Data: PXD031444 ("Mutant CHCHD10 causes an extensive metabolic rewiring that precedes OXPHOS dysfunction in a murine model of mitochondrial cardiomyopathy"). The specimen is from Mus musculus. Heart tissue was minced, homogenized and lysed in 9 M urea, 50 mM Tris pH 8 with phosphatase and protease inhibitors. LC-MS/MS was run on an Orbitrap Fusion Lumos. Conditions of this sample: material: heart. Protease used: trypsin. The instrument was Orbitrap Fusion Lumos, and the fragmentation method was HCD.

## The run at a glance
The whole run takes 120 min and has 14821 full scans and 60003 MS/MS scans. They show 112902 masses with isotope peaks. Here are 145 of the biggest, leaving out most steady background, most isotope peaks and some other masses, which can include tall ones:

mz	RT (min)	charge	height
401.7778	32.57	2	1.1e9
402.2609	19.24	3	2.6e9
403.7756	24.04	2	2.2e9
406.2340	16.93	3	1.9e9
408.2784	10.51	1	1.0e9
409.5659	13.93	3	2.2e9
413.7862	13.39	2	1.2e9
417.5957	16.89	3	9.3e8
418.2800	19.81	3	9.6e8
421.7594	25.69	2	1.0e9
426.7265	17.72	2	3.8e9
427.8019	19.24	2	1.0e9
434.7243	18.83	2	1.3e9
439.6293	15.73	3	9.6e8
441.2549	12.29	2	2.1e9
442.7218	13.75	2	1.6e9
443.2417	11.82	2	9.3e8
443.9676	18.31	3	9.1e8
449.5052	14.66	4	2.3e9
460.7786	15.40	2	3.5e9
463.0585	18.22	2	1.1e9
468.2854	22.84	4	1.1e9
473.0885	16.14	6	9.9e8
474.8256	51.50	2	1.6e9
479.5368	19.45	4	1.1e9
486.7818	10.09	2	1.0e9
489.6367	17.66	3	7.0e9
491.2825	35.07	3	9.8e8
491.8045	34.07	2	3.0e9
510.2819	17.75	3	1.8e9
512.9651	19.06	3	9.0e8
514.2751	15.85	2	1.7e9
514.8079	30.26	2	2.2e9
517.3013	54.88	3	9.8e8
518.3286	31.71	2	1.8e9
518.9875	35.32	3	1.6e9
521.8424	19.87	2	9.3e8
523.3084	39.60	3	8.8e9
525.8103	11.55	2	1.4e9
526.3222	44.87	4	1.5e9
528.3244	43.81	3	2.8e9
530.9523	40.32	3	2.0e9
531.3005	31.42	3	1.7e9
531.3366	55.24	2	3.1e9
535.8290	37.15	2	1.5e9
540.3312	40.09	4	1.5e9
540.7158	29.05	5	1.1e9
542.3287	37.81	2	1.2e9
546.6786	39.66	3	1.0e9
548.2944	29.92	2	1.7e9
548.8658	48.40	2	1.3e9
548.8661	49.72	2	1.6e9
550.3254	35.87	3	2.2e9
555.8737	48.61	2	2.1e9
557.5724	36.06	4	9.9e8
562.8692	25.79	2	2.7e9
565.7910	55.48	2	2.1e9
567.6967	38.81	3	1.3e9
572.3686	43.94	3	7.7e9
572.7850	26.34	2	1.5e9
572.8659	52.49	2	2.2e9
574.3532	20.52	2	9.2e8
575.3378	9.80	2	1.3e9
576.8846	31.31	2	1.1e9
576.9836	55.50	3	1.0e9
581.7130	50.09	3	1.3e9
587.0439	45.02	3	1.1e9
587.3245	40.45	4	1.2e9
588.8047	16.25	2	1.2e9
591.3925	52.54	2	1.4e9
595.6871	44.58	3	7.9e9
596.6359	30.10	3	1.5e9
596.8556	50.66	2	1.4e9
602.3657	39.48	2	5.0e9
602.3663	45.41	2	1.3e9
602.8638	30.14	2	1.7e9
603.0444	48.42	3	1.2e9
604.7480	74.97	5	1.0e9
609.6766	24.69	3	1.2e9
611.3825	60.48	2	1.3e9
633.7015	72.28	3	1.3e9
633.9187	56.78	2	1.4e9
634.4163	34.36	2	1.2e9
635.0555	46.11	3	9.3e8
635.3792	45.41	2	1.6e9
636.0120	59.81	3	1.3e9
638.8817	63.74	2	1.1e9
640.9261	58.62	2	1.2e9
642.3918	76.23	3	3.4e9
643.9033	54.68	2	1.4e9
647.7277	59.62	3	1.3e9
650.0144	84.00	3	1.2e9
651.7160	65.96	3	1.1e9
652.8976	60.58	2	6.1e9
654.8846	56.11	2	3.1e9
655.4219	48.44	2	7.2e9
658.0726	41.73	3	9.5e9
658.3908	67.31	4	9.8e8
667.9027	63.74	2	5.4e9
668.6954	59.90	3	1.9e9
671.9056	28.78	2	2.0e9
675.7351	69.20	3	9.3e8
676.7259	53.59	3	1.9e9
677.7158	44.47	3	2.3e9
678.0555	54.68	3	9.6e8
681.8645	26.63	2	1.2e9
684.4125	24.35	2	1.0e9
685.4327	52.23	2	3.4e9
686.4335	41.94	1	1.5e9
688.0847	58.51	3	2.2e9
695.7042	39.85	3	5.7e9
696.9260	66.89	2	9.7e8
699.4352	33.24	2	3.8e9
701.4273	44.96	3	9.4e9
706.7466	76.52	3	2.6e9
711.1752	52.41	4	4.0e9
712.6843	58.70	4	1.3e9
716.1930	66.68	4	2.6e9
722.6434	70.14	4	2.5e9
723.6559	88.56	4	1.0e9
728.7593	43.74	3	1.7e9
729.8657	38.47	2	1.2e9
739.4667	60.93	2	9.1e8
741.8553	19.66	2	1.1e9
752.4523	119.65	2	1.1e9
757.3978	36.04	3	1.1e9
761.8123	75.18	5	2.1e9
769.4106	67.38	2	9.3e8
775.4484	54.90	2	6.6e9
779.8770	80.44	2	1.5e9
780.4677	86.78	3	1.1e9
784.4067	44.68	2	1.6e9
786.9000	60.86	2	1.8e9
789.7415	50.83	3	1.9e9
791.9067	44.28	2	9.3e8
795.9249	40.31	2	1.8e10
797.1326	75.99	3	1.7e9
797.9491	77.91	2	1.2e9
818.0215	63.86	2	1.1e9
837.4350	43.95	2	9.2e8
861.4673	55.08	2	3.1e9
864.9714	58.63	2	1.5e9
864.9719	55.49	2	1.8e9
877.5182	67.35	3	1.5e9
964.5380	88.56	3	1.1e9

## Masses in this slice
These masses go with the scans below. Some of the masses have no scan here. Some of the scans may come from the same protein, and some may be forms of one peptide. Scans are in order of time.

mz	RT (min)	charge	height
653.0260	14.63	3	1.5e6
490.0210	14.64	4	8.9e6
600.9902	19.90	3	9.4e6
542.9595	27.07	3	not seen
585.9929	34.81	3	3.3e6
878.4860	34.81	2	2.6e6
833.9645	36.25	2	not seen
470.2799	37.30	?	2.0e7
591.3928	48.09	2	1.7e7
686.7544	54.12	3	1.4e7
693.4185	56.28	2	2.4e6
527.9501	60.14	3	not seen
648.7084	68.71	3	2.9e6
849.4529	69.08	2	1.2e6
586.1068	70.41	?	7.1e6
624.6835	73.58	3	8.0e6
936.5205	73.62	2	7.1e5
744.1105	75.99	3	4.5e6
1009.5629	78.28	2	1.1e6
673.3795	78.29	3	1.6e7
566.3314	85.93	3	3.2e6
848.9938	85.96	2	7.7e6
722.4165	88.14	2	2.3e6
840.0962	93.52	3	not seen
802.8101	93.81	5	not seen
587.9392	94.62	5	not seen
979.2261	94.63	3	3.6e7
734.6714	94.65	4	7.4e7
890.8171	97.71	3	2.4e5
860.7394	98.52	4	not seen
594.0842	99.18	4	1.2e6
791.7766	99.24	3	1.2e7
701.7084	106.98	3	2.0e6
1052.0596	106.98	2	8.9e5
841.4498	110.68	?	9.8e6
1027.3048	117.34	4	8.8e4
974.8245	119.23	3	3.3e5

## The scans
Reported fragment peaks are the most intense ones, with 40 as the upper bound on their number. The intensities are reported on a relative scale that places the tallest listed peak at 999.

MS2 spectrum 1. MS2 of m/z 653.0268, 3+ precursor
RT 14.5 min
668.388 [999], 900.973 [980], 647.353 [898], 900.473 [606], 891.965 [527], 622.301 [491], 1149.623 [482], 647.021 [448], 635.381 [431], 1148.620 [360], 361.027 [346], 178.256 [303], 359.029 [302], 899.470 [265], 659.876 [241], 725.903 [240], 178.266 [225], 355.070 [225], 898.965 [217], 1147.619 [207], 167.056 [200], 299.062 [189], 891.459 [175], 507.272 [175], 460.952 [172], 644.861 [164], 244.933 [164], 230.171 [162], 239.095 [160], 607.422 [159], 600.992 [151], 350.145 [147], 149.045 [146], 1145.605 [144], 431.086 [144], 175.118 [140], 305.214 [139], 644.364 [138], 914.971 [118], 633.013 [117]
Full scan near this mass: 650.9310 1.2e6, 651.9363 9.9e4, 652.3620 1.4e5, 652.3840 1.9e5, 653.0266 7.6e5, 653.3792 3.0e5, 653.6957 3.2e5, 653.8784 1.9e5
What it could be: {"[+304.2071]-SDDNRESLEK[+304.2071]R": "90%"}
From: UMP-CMP kinase (Cmpk1, Q9DBP5)
Ion assignments: y1 (175.118); y2 (607.422); y8²⁺ (668.388); y9²⁺ (725.903); b2 (507.272); b3 (622.301); y8-NH3²⁺ (659.876); parent-H2O³⁺ (647.021); parent-NH3³⁺ (647.353); intact tag (305.214)

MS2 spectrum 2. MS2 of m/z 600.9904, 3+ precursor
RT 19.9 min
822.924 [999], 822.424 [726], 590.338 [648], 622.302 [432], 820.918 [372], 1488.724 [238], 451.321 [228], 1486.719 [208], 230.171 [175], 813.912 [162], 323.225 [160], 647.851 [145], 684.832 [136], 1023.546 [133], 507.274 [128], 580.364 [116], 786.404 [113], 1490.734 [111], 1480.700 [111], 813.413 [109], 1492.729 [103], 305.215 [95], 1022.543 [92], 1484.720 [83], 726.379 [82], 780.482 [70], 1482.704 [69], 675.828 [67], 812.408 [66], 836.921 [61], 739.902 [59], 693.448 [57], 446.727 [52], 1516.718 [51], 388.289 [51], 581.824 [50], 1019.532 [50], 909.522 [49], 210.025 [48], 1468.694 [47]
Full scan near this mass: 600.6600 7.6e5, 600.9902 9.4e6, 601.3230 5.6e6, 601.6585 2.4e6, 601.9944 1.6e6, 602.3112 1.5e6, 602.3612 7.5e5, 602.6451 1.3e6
Relative to scan 1, the neutral mass is about 156.11 Da lighter. Shared peaks include scan 1's b2 and b3. Moved by the same mass, divided by the ion's charge: that scan's y2 to 451.321 (y1 here), y8²⁺ to 590.338 (y7²⁺ here), y9²⁺ to 647.851 (y8²⁺ here).
What it could be: {"[+304.2071]-SDDNRESLEK[+304.2071]": "99%"}
From: UMP-CMP kinase (Cmpk1, Q9DBP5)
Ion assignments: y1 (451.321); y2 (580.364); y3 (693.448); y4 (780.482); y5 (909.522); y7²⁺ (590.338); y8²⁺ (647.851); b2 (507.274); b3 (622.302); b5²⁺ (446.727); b9²⁺ (675.828); y7-NH3²⁺ (581.824); intact tag (305.215)

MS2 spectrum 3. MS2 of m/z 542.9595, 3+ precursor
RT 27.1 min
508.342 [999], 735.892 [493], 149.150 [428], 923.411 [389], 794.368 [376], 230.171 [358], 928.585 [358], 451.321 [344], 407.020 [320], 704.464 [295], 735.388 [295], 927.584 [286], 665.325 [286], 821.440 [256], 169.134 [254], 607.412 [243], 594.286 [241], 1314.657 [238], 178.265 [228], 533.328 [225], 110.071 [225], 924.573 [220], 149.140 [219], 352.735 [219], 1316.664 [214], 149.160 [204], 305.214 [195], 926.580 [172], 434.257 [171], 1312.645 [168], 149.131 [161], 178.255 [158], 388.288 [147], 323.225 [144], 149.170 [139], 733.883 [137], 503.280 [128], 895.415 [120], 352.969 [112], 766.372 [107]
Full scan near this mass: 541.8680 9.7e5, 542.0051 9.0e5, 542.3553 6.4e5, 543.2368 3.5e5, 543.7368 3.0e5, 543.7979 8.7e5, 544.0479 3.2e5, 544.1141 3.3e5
What it could be: {"[+304.2071]-EC[+57.0215]AEEPVGK[+304.2071]": "99%"}
From: Golgi apparatus protein 1 (Glg1, Q61543)
Ion assignments: y1 (451.321); y2 (508.342); y3 (607.412); y4 (704.464); y4²⁺ (352.735); b1 (434.257); b2 (594.286); b3 (665.325); b4 (794.368); b5 (923.411); a4 (766.372); a5 (895.415); intact tag (305.214)

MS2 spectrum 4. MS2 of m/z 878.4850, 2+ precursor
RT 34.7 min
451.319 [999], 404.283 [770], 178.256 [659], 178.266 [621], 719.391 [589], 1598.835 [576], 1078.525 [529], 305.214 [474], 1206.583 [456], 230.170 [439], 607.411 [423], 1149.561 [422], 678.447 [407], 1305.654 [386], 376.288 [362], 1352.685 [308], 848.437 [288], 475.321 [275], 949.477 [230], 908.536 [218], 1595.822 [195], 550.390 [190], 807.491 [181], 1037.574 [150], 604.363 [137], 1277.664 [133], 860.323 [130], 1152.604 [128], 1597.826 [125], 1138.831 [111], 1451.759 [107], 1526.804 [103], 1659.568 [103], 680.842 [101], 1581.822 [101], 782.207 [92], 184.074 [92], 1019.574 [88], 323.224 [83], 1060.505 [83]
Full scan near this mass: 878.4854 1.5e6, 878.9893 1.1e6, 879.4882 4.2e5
What it could be: {"[+304.2071]-VAEDETEAGVK[+304.2071]": "99%"}
From: Amino acid transporter heavy chain SLC3A2 (Slc3a2, P10852)
Ion assignments: y1 (451.319); y2 (550.390); y3 (607.411); y4 (678.447); y5 (807.491); y6 (908.536); y7 (1037.574); y8 (1152.604); y10 (1352.685); b1 (404.283); b2 (475.321); b3 (604.363); b4 (719.391); b5 (848.437); b6 (949.477); b7 (1078.525); b8 (1149.561); b9 (1206.583); b10 (1305.654); y7-H2O (1019.574); b7-H2O (1060.505); a1 (376.288); a10 (1277.664); intact tag (305.214)

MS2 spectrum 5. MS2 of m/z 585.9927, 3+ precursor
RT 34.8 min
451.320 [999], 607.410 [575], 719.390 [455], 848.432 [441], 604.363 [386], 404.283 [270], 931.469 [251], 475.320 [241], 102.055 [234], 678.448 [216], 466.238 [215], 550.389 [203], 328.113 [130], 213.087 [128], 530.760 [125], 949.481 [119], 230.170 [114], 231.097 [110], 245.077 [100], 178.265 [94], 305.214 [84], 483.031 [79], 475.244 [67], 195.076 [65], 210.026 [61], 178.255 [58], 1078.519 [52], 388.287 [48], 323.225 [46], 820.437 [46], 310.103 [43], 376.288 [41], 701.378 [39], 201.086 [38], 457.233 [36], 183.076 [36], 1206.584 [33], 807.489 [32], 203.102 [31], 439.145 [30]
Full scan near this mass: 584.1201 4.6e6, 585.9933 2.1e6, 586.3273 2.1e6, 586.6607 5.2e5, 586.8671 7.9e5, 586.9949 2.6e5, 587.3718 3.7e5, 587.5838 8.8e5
The same neutral mass as scan 4, in a different charge state and at about the same time. Shared peaks include that scan's b6, b7, b9, y1, y2, y3, y4 and y5.
What it could be: {"[+304.2071]-VAEDETEAGVK[+304.2071]": "99%"}
From: Amino acid transporter heavy chain SLC3A2 (Slc3a2, P10852)
Ion assignments: y1 (451.320); y2 (550.389); y3 (607.410); y4 (678.448); y5 (807.489); b1 (404.283); b2 (475.320); b3 (604.363); b4 (719.390); b5 (848.432); b6 (949.481); b7 (1078.519); b9 (1206.584); b4-H2O (701.378); b6-H2O (931.469); a1 (376.288); a5 (820.437); int AE-H2O (183.076); int AE (201.086); int ET-CO (203.102); int ET-H2O (213.087); int ET (231.097); int ED (245.077); immonium E (102.055); intact tag (305.214)

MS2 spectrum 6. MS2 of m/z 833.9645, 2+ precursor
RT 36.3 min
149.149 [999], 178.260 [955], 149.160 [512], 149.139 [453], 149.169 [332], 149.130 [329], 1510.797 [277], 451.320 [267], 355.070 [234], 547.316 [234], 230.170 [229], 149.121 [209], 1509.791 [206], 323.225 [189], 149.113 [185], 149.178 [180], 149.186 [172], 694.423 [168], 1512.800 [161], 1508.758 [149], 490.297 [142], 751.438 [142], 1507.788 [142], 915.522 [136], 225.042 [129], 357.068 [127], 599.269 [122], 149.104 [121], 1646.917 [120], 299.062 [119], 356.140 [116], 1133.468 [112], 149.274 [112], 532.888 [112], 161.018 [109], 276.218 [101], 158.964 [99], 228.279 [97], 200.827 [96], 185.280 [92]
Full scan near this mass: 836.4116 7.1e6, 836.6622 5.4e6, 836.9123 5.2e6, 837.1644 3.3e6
What it could be: {"[+304.2071]-GGAGPGGTGGGWK[+304.2071]": "85%"}
From: Golgi apparatus protein 1 (Glg1, Q61543)
Ion assignments: y1 (451.320); y3 (694.423); y4 (751.438); b3 (490.297); b4 (547.316)

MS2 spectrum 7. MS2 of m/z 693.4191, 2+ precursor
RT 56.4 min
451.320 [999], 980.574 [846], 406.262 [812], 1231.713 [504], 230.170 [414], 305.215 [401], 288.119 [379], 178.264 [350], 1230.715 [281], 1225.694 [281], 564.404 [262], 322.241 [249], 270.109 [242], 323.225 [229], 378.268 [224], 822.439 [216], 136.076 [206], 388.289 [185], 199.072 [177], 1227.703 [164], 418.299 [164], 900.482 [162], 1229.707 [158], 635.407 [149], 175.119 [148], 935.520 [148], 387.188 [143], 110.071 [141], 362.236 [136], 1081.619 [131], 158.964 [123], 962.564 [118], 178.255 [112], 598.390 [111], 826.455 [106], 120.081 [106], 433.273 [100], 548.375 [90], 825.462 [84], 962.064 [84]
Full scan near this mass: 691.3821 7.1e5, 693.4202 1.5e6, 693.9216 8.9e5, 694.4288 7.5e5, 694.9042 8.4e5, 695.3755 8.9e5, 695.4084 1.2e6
What it could be: no reliable match

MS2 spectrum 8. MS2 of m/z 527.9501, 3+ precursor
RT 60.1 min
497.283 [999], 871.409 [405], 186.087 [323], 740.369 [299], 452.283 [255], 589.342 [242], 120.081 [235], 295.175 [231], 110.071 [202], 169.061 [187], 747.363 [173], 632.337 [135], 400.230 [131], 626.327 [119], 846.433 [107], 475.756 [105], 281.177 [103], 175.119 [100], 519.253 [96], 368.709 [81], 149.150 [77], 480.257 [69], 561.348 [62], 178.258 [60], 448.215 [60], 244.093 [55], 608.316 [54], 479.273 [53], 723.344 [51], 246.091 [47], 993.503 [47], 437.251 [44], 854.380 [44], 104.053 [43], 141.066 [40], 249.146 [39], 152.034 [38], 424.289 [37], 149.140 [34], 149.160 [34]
What it could be: {"[+304.2071]-FHFVDLAGSER": "99%"}
From: Kinesin-like protein KIF21A (Kif21a, Q9QXL2) (or a close relative)
Ion assignments: y1 (175.119); y4 (448.215); y5 (519.253); y6 (632.337); y7 (747.363); y8 (846.433); y9 (993.503); b1 (452.283); b2 (589.342); b2²⁺ (295.175); b3²⁺ (368.709); b5²⁺ (475.756); a1 (424.289); a2 (561.348); immonium H (110.071); immonium F (120.081)

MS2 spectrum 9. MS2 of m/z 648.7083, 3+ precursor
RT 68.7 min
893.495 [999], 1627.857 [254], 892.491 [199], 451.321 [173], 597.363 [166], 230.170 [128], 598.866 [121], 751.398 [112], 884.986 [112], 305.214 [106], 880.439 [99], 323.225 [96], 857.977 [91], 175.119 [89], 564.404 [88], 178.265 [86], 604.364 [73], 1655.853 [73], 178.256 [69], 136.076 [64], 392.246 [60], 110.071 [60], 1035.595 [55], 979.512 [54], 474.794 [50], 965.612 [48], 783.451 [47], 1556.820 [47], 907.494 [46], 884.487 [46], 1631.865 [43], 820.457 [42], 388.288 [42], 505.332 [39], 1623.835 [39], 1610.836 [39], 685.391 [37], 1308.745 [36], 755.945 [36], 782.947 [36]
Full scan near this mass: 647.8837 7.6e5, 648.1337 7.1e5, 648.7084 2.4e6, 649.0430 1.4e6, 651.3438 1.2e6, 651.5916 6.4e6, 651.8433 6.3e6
What it could be: {"[+304.2071]-SLMDEVVK[+304.2071]ATSR": "99%"}
From: Phosphoglycerate kinase 1 (Pgk1, P09411)
Ion assignments: y1 (175.119); y6 (965.612); y8²⁺ (597.363); y9 (1308.745); b1 (392.246); b2 (505.332); b4 (751.398); b5 (880.439); b6 (979.512); b8²⁺ (755.945); y6-NH3²⁺ (474.794); b9-NH3²⁺ (782.947); intact tag (305.214); b9-NH3²⁺ isotope (783.451)

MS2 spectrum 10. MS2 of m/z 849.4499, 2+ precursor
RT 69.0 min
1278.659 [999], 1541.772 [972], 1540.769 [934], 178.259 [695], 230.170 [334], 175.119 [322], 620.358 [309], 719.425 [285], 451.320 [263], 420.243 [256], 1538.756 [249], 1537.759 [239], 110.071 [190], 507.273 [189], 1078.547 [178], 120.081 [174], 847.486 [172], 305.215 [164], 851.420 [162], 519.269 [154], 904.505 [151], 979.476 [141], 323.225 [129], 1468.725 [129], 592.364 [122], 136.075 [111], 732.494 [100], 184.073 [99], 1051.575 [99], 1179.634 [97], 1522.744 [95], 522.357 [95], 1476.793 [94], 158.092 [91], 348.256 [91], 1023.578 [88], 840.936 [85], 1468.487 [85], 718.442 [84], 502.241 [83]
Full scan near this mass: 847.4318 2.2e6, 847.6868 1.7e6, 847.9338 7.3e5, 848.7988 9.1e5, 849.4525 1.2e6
What it could be: {"[+304.2071]-DSIVQGFQWGTR": "99%"}
From: 116 kDa U5 small nuclear ribonucleoprotein component (Eftud2, O08810)
Ion assignments: y1 (175.119); y4 (519.269); y7 (851.420); y8 (979.476); y9 (1078.547); y11 (1278.659); b1 (420.243); b2 (507.273); b3 (620.358); b4 (719.425); b5 (847.486); b6 (904.505); b7 (1051.575); b8 (1179.634); y1-NH3 (158.092); y4-NH3 (502.241); a3 (592.364); a7 (1023.578); parent-NH3²⁺ (840.936); immonium F (120.081); intact tag (305.215)

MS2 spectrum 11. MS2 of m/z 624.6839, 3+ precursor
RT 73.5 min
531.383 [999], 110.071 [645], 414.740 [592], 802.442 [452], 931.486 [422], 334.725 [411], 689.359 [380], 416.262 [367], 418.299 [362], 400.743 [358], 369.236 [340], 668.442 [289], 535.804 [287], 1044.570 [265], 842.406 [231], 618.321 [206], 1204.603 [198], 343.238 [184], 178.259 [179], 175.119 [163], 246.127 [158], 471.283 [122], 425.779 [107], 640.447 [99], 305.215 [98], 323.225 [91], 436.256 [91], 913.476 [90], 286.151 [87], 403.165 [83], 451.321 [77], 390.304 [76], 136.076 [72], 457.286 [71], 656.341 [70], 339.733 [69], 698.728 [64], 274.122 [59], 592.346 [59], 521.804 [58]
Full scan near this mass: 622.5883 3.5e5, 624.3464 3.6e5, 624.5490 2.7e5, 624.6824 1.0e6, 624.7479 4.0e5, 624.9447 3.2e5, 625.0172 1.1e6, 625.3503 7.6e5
What it could be: {"[+304.2071]-ILHC[+57.0215]LELASDIQR": "99%"}
From: Biliverdin reductase A (Blvra, Q9CY64)
Ion assignments: y1 (175.119); y3 (416.262); y5 (618.321); y6 (689.359); y7 (802.442); y8 (931.486); y9 (1044.570); y10 (1204.603); b1 (418.299); b2 (531.383); b3 (668.442); b3²⁺ (334.725); b4²⁺ (414.740); b5²⁺ (471.283); b6²⁺ (535.804); b7²⁺ (592.346); y2-NH3 (286.151); y8-H2O (913.476); a1 (390.304); a3 (640.447); int C[+57.0215]L-CO (246.127); int C[+57.0215]L (274.122); int C[+57.0215]LE (403.165); immonium H (110.071); intact tag (305.215)

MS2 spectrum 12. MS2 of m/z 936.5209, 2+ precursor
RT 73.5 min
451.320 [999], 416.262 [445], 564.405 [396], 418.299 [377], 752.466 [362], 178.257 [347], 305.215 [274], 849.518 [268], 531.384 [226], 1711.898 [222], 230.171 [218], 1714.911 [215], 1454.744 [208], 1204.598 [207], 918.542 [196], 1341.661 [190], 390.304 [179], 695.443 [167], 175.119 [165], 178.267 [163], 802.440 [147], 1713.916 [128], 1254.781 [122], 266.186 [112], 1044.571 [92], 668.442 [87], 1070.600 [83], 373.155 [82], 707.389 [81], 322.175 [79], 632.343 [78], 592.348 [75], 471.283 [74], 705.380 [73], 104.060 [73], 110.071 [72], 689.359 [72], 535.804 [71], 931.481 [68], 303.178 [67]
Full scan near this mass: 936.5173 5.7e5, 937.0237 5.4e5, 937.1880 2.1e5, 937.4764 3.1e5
The same neutral mass as scan 11, at another charge and at about the same time. The peaks in common include that scan's b7²⁺, y1, y3, y6, y7, y8, y9 and y10.
What it could be: {"[+304.2071]-ILHC[+57.0215]LELASDIQR": "99%"}
From: Biliverdin reductase A (Blvra, Q9CY64)
Ion assignments: y1 (175.119); y2 (303.178); y3 (416.262); y6 (689.359); y7 (802.440); y8 (931.481); y9 (1044.571); y10 (1204.598); y11 (1341.661); y12 (1454.744); b1 (418.299); b2 (531.384); b3 (668.442); b6 (1070.600); b6²⁺ (535.804); b7²⁺ (592.348); a1 (390.304); immonium H (110.071); intact tag (305.215)

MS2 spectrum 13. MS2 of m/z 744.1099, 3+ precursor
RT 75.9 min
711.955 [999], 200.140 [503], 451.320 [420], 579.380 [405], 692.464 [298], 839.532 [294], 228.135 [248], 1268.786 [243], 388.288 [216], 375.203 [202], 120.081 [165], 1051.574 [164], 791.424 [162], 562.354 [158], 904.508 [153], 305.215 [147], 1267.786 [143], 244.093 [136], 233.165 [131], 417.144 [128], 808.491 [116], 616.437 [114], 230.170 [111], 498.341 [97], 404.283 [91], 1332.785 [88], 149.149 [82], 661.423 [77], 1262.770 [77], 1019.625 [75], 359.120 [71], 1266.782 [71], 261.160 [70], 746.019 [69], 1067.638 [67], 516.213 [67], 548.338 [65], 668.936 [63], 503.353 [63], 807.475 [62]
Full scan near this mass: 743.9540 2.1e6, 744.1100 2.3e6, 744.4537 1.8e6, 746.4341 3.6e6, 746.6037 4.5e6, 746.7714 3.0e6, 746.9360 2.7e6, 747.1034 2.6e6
What it could be: {"NIFLK[+304.2071]DQDIFIQK[+304.2071]": "99%"}
From: Biliverdin reductase A (Blvra, Q9CY64)
Ion assignments: y1 (451.320); y2 (579.380); y3 (692.464); y4 (839.532); y6 (1067.638); b2 (228.135); b3 (375.203); y2-NH3 (562.354); a2 (200.140); int DQD (359.120); int LK[+304.2071]D (661.423); int K[+304.2071]DQD (791.424); int FLK[+304.2071]D (808.491); immonium F (120.081); intact tag (305.215)

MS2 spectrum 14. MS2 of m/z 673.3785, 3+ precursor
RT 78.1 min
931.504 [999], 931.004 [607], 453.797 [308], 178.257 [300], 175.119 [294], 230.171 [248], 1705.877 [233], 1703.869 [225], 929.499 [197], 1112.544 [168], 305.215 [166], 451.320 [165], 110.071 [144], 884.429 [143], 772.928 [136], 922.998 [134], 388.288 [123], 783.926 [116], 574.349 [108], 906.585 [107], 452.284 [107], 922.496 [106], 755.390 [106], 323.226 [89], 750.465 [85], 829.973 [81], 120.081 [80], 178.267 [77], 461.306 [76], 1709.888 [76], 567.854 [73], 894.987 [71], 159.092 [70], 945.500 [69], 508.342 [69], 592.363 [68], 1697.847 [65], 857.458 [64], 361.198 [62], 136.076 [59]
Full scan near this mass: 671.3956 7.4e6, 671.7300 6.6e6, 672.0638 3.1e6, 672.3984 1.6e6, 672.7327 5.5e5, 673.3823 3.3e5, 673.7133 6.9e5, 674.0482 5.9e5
What it could be: {"[+304.2071]-FSSEELDK[+304.2071]LWR": "99%"}
From: Alpha-2-macroglobulin receptor-associated protein (Lrpap1, P55302)
Ion assignments: y1 (175.119); y2 (361.198); y4 (906.585); y4²⁺ (453.797); y6²⁺ (567.854); y10²⁺ (783.926); b1 (452.284); b4 (755.390); b5 (884.429); b7 (1112.544); b8²⁺ (772.928); immonium F (120.081); immonium W (159.092); intact tag (305.215)

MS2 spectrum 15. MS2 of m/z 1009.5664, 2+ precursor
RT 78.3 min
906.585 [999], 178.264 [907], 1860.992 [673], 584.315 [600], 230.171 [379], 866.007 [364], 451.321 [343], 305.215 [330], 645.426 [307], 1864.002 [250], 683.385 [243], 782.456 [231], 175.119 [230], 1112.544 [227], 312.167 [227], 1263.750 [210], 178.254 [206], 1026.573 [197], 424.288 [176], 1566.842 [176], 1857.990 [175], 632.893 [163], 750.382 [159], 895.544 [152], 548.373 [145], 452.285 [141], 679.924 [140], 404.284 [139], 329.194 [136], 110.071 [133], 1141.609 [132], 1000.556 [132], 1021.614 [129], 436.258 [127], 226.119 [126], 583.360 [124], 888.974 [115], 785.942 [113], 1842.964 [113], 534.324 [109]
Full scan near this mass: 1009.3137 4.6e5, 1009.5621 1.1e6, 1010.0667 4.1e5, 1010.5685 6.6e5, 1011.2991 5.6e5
Same neutral mass as scan 14, in a different charge state and at about the same time. Shared peaks include that scan's b1, b7, y1 and y4.
What it could be: {"[+304.2071]-FSSEELDK[+304.2071]LWR": "99%"}
From: Alpha-2-macroglobulin receptor-associated protein (Lrpap1, P55302)
Ion assignments: y1 (175.119); y4 (906.585); y5 (1021.614); y7 (1263.750); y10 (1566.842); b1 (452.285); b7 (1112.544); a1 (424.288); parent-H2O²⁺ (1000.556); intact tag (305.215)

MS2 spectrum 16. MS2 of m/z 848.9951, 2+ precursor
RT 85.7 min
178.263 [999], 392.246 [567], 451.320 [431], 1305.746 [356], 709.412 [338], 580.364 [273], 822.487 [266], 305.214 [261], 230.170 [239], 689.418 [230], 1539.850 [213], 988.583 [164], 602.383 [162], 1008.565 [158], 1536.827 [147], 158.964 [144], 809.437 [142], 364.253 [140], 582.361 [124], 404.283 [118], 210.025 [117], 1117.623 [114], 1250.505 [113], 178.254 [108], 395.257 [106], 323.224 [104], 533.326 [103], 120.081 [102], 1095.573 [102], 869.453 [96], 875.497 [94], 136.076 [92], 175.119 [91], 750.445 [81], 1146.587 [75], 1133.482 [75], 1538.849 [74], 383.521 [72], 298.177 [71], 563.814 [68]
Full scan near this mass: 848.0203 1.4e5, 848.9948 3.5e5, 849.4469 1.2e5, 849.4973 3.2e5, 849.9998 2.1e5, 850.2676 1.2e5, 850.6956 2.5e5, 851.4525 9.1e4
What it could be: {"[+304.2071]-SPLSWIEEK[+304.2071]": "99%"}
From: Biliverdin reductase A (Blvra, Q9CY64)
Ion assignments: y1 (451.320); y2 (580.364); y3 (709.412); y4 (822.487); y5 (1008.565); y8 (1305.746); b1 (392.246); b3 (602.383); b4 (689.418); b5 (875.497); b6 (988.583); b7 (1117.623); a1 (364.253); int PLS (298.177); intact tag (305.214)

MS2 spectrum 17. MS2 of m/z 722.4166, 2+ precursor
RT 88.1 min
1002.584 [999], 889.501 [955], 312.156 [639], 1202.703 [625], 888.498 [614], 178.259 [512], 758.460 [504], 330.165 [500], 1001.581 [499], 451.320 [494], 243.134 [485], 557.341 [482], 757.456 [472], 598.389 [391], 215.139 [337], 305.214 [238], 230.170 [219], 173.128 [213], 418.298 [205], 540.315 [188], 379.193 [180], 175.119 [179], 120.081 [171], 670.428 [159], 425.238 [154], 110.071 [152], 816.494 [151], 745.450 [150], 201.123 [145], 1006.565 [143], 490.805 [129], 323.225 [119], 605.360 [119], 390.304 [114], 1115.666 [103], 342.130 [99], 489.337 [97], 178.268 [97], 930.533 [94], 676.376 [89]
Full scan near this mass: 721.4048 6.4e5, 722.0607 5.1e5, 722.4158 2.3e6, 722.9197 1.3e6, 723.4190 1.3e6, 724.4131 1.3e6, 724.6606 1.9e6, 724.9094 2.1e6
What it could be: unidentified

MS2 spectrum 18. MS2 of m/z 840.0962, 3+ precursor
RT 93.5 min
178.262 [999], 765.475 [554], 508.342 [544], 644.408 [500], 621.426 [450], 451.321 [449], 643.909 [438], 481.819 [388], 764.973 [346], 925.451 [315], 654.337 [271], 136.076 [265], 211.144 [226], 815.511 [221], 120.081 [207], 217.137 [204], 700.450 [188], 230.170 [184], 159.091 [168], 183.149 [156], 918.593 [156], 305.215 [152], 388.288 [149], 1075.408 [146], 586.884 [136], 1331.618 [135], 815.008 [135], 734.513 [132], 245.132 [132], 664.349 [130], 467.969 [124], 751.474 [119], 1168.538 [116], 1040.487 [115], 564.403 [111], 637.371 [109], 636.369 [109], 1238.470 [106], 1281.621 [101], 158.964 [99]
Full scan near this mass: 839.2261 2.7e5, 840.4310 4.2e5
What it could be: {"MK[+304.2071]EALSSWLQDGVDGFQFR": "90%"}
From: Amino acid transporter heavy chain SLC3A2 (Slc3a2, P10852)
Ion assignments: y5 (654.337); y8 (925.451); y9 (1040.487); y10 (1168.538); y11 (1281.621); immonium F (120.081); immonium W (159.091); intact tag (305.215)

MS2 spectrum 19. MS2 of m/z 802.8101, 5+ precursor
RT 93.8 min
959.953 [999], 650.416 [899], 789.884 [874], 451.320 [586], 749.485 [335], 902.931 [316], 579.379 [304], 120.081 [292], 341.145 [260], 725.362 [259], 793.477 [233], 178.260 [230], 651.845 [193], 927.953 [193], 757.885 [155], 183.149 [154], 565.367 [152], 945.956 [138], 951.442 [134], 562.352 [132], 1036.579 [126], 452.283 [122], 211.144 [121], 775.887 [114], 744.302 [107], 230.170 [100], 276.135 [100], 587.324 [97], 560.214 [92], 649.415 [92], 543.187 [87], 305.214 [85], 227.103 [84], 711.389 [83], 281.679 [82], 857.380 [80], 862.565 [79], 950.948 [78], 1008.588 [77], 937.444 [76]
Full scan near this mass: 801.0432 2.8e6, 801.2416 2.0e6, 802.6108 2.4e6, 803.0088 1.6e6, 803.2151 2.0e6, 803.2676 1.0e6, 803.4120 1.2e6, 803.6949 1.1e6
What it could be: unassigned
Some peaks fit a peptide that may have been co-isolated: [+304.2071]-FILDGWHEM[+15.9949]EPENPLFQPSPSM[+15.9949]NNLVAQK[+304.2071] (5+), giving y1 (451.320); b2 (565.367); y2 (579.379); y3 (650.416); y4 (749.485); b4 (793.477); y5 (862.565); b6 (1036.579)

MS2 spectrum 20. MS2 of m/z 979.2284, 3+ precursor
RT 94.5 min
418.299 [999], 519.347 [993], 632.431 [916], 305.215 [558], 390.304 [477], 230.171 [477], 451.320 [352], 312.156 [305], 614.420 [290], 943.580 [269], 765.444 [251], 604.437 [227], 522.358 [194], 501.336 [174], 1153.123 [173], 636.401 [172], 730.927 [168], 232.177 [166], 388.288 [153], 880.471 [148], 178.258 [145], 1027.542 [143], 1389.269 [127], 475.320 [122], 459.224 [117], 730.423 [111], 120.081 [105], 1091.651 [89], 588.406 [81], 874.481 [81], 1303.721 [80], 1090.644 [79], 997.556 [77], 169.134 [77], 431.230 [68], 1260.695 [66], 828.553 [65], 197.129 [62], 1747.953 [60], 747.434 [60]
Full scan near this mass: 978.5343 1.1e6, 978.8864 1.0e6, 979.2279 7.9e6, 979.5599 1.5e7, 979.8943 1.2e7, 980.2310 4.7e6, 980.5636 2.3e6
What it could be: {"[+304.2071]-ITLPVDFVTADK[+304.2071]FDENAK[+304.2071]": "99%"}
From: Phosphoglycerate kinase 1 (Pgk1, P09411)
Ion assignments: y1 (451.320); y2 (522.358); y3 (636.401); y4 (765.444); y5 (880.471); y6 (1027.542); y7²⁺ (730.423); b1 (418.299); b2 (519.347); b3 (632.431); b5 (828.553); b6 (943.580); b7 (1090.644); y4-H2O (747.434); b2-H2O (501.336); b3-H2O (614.420); a1 (390.304); a3 (604.437); int PV-CO (169.134); int PV (197.129); int PVD (312.156); int PVDF (459.224); immonium F (120.081); intact tag (305.215); y7²⁺ isotope (730.927); b7 isotope (1091.651)

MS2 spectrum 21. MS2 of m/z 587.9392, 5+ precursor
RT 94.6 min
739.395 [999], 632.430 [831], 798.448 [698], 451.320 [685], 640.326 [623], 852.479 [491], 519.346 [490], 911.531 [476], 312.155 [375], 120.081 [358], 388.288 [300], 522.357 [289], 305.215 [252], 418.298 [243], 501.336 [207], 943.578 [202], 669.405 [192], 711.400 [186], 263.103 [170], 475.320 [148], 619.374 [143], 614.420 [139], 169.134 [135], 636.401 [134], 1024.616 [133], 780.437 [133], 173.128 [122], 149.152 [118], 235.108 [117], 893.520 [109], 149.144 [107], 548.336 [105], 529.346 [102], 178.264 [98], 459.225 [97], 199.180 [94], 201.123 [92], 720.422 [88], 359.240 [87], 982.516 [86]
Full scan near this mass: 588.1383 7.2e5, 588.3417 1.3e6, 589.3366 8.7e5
Same neutral mass as scan 20, in a different charge state and at about the same time. The peaks in common include that scan's b1, b2, b3, b6, y1, y2 and y3.
What it could be: {"[+304.2071]-ITLPVDFVTADK[+304.2071]FDENAK[+304.2071]": "90%"}
From: Phosphoglycerate kinase 1 (Pgk1, P09411)
Ion assignments: y1 (451.320); y2 (522.357); y3 (636.401); b1 (418.298); b2 (519.346); b3 (632.430); b6 (943.578); y3-NH3 (619.374); b2-H2O (501.336); b3-H2O (614.420); int PVD (312.155); int PVDF (459.225); int TADK[+304.2071] (720.422); immonium F (120.081); intact tag (305.215)

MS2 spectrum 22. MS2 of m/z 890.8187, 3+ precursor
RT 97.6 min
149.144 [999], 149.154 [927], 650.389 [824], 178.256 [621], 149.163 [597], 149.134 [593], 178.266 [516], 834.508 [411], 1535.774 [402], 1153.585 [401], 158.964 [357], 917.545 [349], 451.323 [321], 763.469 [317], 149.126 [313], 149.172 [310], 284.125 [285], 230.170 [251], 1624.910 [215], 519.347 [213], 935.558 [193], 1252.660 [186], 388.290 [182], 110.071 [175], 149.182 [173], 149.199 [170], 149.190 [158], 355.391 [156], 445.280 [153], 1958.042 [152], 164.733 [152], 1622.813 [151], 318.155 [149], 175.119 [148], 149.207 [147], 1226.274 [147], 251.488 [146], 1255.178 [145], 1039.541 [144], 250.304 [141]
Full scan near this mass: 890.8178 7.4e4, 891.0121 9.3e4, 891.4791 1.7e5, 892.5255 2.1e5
What it could be: {"[+304.2071]-TIMIATISPADVNYGETLSTLR": "99%"}
From: Kinesin-like protein KIF16B (Kif16b, B1AVY7)
Ion assignments: y1 (175.119); y9 (1039.541); y10 (1153.585); y11 (1252.660); y14 (1535.774); y15 (1622.813); b2 (519.347); b3 (650.389); b4 (763.469); b5 (834.508); b6 (935.558); b6-H2O (917.545); int PAD (284.125)

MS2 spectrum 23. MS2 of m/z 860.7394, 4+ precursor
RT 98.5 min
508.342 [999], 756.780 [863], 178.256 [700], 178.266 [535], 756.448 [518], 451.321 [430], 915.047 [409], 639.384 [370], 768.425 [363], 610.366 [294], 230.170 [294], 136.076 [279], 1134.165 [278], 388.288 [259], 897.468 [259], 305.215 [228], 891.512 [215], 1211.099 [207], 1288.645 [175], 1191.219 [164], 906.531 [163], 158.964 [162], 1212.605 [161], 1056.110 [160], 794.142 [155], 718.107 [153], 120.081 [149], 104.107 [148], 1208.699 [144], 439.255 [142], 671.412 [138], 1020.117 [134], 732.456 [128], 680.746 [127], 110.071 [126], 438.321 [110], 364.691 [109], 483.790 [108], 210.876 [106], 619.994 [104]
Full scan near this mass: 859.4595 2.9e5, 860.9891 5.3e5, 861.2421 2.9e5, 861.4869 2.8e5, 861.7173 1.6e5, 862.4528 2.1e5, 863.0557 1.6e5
What it could be: {"[+304.2071]-RIQTYLESTK[+304.2071]PIIDLYEEMGK[+304.2071]": "99%"}
From: UMP-CMP kinase (Cmpk1, Q9DBP5)
Ion assignments: y1 (451.321); y2 (508.342); y3 (639.384); y4 (768.425); y5 (897.468); y8 (1288.645); b5²⁺ (483.790); b7 (1208.699); b10²⁺ (915.047); b10³⁺ (610.366); b12²⁺ (1020.117); b13³⁺ (718.107); b14²⁺ (1134.165); b14³⁺ (756.448); b15³⁺ (794.142); b17³⁺ (891.512); b10-NH3²⁺ (906.531); int PIID (439.255); immonium Y (136.076); intact tag (305.215); b14³⁺ isotope (756.780)

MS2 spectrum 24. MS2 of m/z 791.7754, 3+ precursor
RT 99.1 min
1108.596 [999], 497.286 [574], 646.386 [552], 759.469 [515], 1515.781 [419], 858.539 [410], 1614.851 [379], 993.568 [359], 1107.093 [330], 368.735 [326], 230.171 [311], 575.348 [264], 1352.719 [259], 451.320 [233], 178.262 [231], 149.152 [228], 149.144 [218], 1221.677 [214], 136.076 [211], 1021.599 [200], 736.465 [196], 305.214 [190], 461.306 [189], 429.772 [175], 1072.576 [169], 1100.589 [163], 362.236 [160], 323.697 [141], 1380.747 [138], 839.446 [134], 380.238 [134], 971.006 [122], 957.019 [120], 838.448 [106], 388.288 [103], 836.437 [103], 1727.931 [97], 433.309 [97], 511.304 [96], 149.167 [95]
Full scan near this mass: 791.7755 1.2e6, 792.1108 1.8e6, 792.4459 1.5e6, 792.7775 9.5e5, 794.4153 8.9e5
What it could be: {"[+304.2071]-GVNAIVYMIDAADREK[+304.2071]": "99%"}
From: ADP-ribosylation factor-like protein 8B (Arl8b, Q9CQW2)
Ion assignments: y1 (451.320); y3 (736.465); y3²⁺ (368.735); y6 (993.568); y6²⁺ (497.286); y7 (1108.596); y8 (1221.677); y9 (1352.719); y10 (1515.781); y11 (1614.851); y12 (1727.931); y14²⁺ (957.019); b1 (362.236); b2 (461.306); b3 (575.348); b4 (646.386); b5 (759.469); b6 (858.539); b7 (1021.599); b10 (1380.747); a2 (433.309); immonium Y (136.076); intact tag (305.214)

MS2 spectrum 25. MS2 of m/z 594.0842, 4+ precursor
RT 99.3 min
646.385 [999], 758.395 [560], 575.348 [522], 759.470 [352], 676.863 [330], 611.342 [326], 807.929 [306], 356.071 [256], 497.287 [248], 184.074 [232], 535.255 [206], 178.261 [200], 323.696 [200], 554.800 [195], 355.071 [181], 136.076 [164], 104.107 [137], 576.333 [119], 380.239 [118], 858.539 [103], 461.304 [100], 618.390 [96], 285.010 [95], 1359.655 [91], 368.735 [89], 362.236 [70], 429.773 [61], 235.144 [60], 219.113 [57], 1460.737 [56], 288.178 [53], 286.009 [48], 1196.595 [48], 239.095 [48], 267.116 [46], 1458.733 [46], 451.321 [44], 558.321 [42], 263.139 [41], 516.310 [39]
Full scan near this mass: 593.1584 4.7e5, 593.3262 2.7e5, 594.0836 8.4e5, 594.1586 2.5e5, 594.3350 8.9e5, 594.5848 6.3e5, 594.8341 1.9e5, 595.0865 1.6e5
Same neutral mass as scan 24, in a different charge state and at about the same time. Shared peaks include that scan's b2, b3, b4, b5, b6, y1, y3²⁺ and y6²⁺.
What it could be: {"[+304.2071]-GVNAIVYMIDAADREK[+304.2071]": "99%"}
From: ADP-ribosylation factor-like protein 8B (Arl8b, Q9CQW2)
Ion assignments: y1 (451.321); y3²⁺ (368.735); y6²⁺ (497.287); y7²⁺ (554.800); y8²⁺ (611.342); y9²⁺ (676.863); y10²⁺ (758.395); y11²⁺ (807.929); b1 (362.236); b2 (461.304); b3 (575.348); b4 (646.385); b5 (759.470); b6 (858.539); b3-NH3 (558.321); a4 (618.390); int VY-CO (235.144); int VY (263.139); immonium Y (136.076)

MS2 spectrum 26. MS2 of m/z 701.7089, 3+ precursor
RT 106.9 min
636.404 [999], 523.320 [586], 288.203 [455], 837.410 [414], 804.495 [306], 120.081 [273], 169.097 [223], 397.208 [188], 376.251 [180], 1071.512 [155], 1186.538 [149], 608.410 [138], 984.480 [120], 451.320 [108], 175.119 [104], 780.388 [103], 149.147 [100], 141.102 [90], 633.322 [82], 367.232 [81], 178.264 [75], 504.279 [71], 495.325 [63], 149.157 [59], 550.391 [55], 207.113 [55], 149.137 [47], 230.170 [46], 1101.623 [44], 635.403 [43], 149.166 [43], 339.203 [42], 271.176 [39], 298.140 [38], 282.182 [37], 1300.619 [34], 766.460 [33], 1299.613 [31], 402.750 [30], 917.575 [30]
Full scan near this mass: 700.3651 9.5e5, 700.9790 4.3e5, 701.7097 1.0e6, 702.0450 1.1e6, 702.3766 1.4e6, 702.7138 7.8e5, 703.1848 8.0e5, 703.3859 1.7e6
What it could be: {"[+304.2071]-AFIPAIDSFGFETDLR": "99%"}
From: 116 kDa U5 small nuclear ribonucleoprotein component (Eftud2, O08810)
Ion assignments: y1 (175.119); y2 (288.203); y4 (504.279); y5 (633.322); y6 (780.388); y7 (837.410); y8 (984.480); y9 (1071.512); y10 (1186.538); y11 (1299.613); b1 (376.251); b2 (523.320); b3 (636.404); b5 (804.495); b6 (917.575); y2-NH3 (271.176); b8-H2O (1101.623); a2 (495.325); a3 (608.410); int PA-CO (141.102); int PA (169.097); int IPA (282.182); int PAID (397.208); immonium F (120.081); y11 isotope (1300.619)

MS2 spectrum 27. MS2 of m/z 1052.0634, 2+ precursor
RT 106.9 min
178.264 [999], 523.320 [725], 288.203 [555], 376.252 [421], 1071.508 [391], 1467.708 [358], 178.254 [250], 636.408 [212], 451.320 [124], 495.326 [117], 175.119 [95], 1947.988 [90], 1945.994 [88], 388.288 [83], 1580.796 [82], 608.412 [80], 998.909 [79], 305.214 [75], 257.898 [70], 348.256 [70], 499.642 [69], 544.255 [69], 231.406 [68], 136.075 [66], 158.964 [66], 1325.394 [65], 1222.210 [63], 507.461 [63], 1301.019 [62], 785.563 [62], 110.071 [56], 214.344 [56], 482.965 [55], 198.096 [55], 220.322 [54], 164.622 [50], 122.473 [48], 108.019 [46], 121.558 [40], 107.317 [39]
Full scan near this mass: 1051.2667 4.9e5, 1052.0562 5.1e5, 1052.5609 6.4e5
The same neutral mass as scan 26, at another charge and at about the same time. Shared peaks include that scan's b1, b2, b3, y1, y2 and y9.
What it could be: {"[+304.2071]-AFIPAIDSFGFETDLR": "90%"}
From: 116 kDa U5 small nuclear ribonucleoprotein component (Eftud2, O08810)
Ion assignments: y1 (175.119); y2 (288.203); y9 (1071.508); y13 (1467.708); y14 (1580.796); b1 (376.252); b2 (523.320); b3 (636.408); a1 (348.256); a2 (495.326); a3 (608.412); intact tag (305.214)

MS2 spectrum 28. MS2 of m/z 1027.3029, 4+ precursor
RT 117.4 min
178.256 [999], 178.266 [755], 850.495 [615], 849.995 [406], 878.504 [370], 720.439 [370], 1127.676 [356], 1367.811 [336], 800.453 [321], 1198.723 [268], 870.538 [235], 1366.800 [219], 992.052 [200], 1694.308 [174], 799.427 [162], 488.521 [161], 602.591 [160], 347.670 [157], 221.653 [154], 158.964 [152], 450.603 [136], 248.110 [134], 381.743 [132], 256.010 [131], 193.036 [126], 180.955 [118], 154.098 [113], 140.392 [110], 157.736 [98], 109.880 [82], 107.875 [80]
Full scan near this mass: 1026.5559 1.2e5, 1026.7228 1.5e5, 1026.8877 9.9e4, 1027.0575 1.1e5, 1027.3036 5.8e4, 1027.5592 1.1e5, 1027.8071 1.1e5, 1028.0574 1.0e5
What it could be: {"[+304.2071]-DVLFLK[+304.2071]DC[+57.0215]VGPEVENAC[+57.0215]ANPAAGTVILLENLR": "90%"}
From: Phosphoglycerate kinase 1 (Pgk1, P09411)
Ion assignments: y7 (870.538); y10 (1127.676); y11 (1198.723); y13 (1366.800); b7²⁺ (720.439); b8²⁺ (800.453); b9²⁺ (849.995); b10²⁺ (878.504); b9²⁺ isotope (850.495); y13 isotope (1367.811)

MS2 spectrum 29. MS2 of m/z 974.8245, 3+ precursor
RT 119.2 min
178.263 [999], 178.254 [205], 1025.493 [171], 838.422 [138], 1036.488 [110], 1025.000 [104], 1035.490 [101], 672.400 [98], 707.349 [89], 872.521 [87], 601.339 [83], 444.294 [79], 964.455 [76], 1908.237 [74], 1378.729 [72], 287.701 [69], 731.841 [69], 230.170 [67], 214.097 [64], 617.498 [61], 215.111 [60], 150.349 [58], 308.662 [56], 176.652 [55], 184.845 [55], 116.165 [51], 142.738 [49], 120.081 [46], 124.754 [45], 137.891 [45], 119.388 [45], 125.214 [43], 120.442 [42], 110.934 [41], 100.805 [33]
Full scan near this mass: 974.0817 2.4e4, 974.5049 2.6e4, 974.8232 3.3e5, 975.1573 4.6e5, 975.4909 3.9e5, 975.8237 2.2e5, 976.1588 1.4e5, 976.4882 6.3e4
What it could be: {"[+304.2071]-EEGSEQAPVM[+15.9949]SEDELVSIIDGVLR": "90%"}
From: Multiple coagulation factor deficiency protein 2 homolog (Mcfd2, Q8K5B2)
Ion assignments: y4 (444.294); y6 (672.400); y8 (872.521); b4 (707.349); b6 (964.455); b7 (1035.490); b7 isotope (1036.488)

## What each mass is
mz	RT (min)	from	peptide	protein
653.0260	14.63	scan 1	[+304.2071]-SDDNRESLEK[+304.2071]R	Cmpk1
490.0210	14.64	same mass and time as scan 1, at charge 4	[+304.2071]-SDDNRESLEK[+304.2071]R	Cmpk1
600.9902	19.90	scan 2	[+304.2071]-SDDNRESLEK[+304.2071]	Cmpk1
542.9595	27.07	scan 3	[+304.2071]-EC[+57.0215]AEEPVGK[+304.2071]	Glg1
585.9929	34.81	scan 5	[+304.2071]-VAEDETEAGVK[+304.2071]	Slc3a2
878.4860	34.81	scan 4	[+304.2071]-VAEDETEAGVK[+304.2071]	Slc3a2
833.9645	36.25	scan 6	[+304.2071]-GGAGPGGTGGGWK[+304.2071]	Glg1
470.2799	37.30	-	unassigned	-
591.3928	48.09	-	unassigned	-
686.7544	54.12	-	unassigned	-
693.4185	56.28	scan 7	unassigned	-
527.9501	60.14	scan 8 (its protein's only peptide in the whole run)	[+304.2071]-FHFVDLAGSER	Kif21a (or a close relative) (rests on one peptide)
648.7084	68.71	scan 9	[+304.2071]-SLMDEVVK[+304.2071]ATSR	Pgk1
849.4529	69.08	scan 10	[+304.2071]-DSIVQGFQWGTR	Eftud2
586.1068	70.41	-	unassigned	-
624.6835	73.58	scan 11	[+304.2071]-ILHC[+57.0215]LELASDIQR	Blvra
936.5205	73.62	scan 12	[+304.2071]-ILHC[+57.0215]LELASDIQR	Blvra
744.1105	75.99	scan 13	NIFLK[+304.2071]DQDIFIQK[+304.2071]	Blvra
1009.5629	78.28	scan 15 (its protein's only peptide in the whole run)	[+304.2071]-FSSEELDK[+304.2071]LWR	Lrpap1 (rests on one peptide)
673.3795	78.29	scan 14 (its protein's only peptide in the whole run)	[+304.2071]-FSSEELDK[+304.2071]LWR	Lrpap1 (rests on one peptide)
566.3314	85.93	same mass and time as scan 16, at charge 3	[+304.2071]-SPLSWIEEK[+304.2071]	Blvra
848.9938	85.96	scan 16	[+304.2071]-SPLSWIEEK[+304.2071]	Blvra
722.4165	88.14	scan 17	unassigned	-
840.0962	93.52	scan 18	MK[+304.2071]EALSSWLQDGVDGFQFR	Slc3a2
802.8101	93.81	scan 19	unassigned	-
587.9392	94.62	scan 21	[+304.2071]-ITLPVDFVTADK[+304.2071]FDENAK[+304.2071]	Pgk1
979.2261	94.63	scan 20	[+304.2071]-ITLPVDFVTADK[+304.2071]FDENAK[+304.2071]	Pgk1
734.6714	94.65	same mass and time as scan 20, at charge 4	[+304.2071]-ITLPVDFVTADK[+304.2071]FDENAK[+304.2071]	Pgk1
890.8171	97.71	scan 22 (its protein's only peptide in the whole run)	[+304.2071]-TIMIATISPADVNYGETLSTLR	Kif16b (rests on one peptide)
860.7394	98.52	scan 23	[+304.2071]-RIQTYLESTK[+304.2071]PIIDLYEEMGK[+304.2071]	Cmpk1
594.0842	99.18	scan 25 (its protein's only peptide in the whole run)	[+304.2071]-GVNAIVYMIDAADREK[+304.2071]	Arl8b (rests on one peptide)
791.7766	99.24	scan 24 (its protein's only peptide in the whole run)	[+304.2071]-GVNAIVYMIDAADREK[+304.2071]	Arl8b (rests on one peptide)
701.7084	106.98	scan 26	[+304.2071]-AFIPAIDSFGFETDLR	Eftud2
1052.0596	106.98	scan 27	[+304.2071]-AFIPAIDSFGFETDLR	Eftud2
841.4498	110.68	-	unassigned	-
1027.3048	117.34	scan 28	[+304.2071]-DVLFLK[+304.2071]DC[+57.0215]VGPEVENAC[+57.0215]ANPAAGTVILLENLR	Pgk1
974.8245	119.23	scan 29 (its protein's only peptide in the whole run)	[+304.2071]-EEGSEQAPVM[+15.9949]SEDELVSIIDGVLR	Mcfd2 (rests on one peptide)

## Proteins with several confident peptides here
- Scans 1, 2 and 23: 3 peptides of UMP-CMP kinase (Cmpk1, Q9DBP5). These scans cover residues 141-171 of its 196 residues.
- Scans 3 and 6: 2 peptides of Golgi apparatus protein 1 (Glg1, Q61543). These scans cover residues 95-107 and 185-193 of its 1175 residues.
- Scans 4, 5 and 18: 2 peptides of Amino acid transporter heavy chain SLC3A2 (Slc3a2, P10852). These scans cover residues 43-53 and 224-242 of its 526 residues.
- Scans 9, 20, 21 and 28: 3 peptides of Phosphoglycerate kinase 1 (Pgk1, P09411). These scans cover residues 92-123, 280-297 and 354-365 of its 417 residues.
- Scans 10, 26 and 27: 2 peptides of 116 kDa U5 small nuclear ribonucleoprotein component (Eftud2, O08810). These scans cover residues 763-774 and 872-887 of its 971 residues.
- Scans 11, 12, 13 and 16: 3 peptides of Biliverdin reductase A (Blvra, Q9CY64). These scans cover residues 210-218, 248-260 and 277-289 of its 295 residues.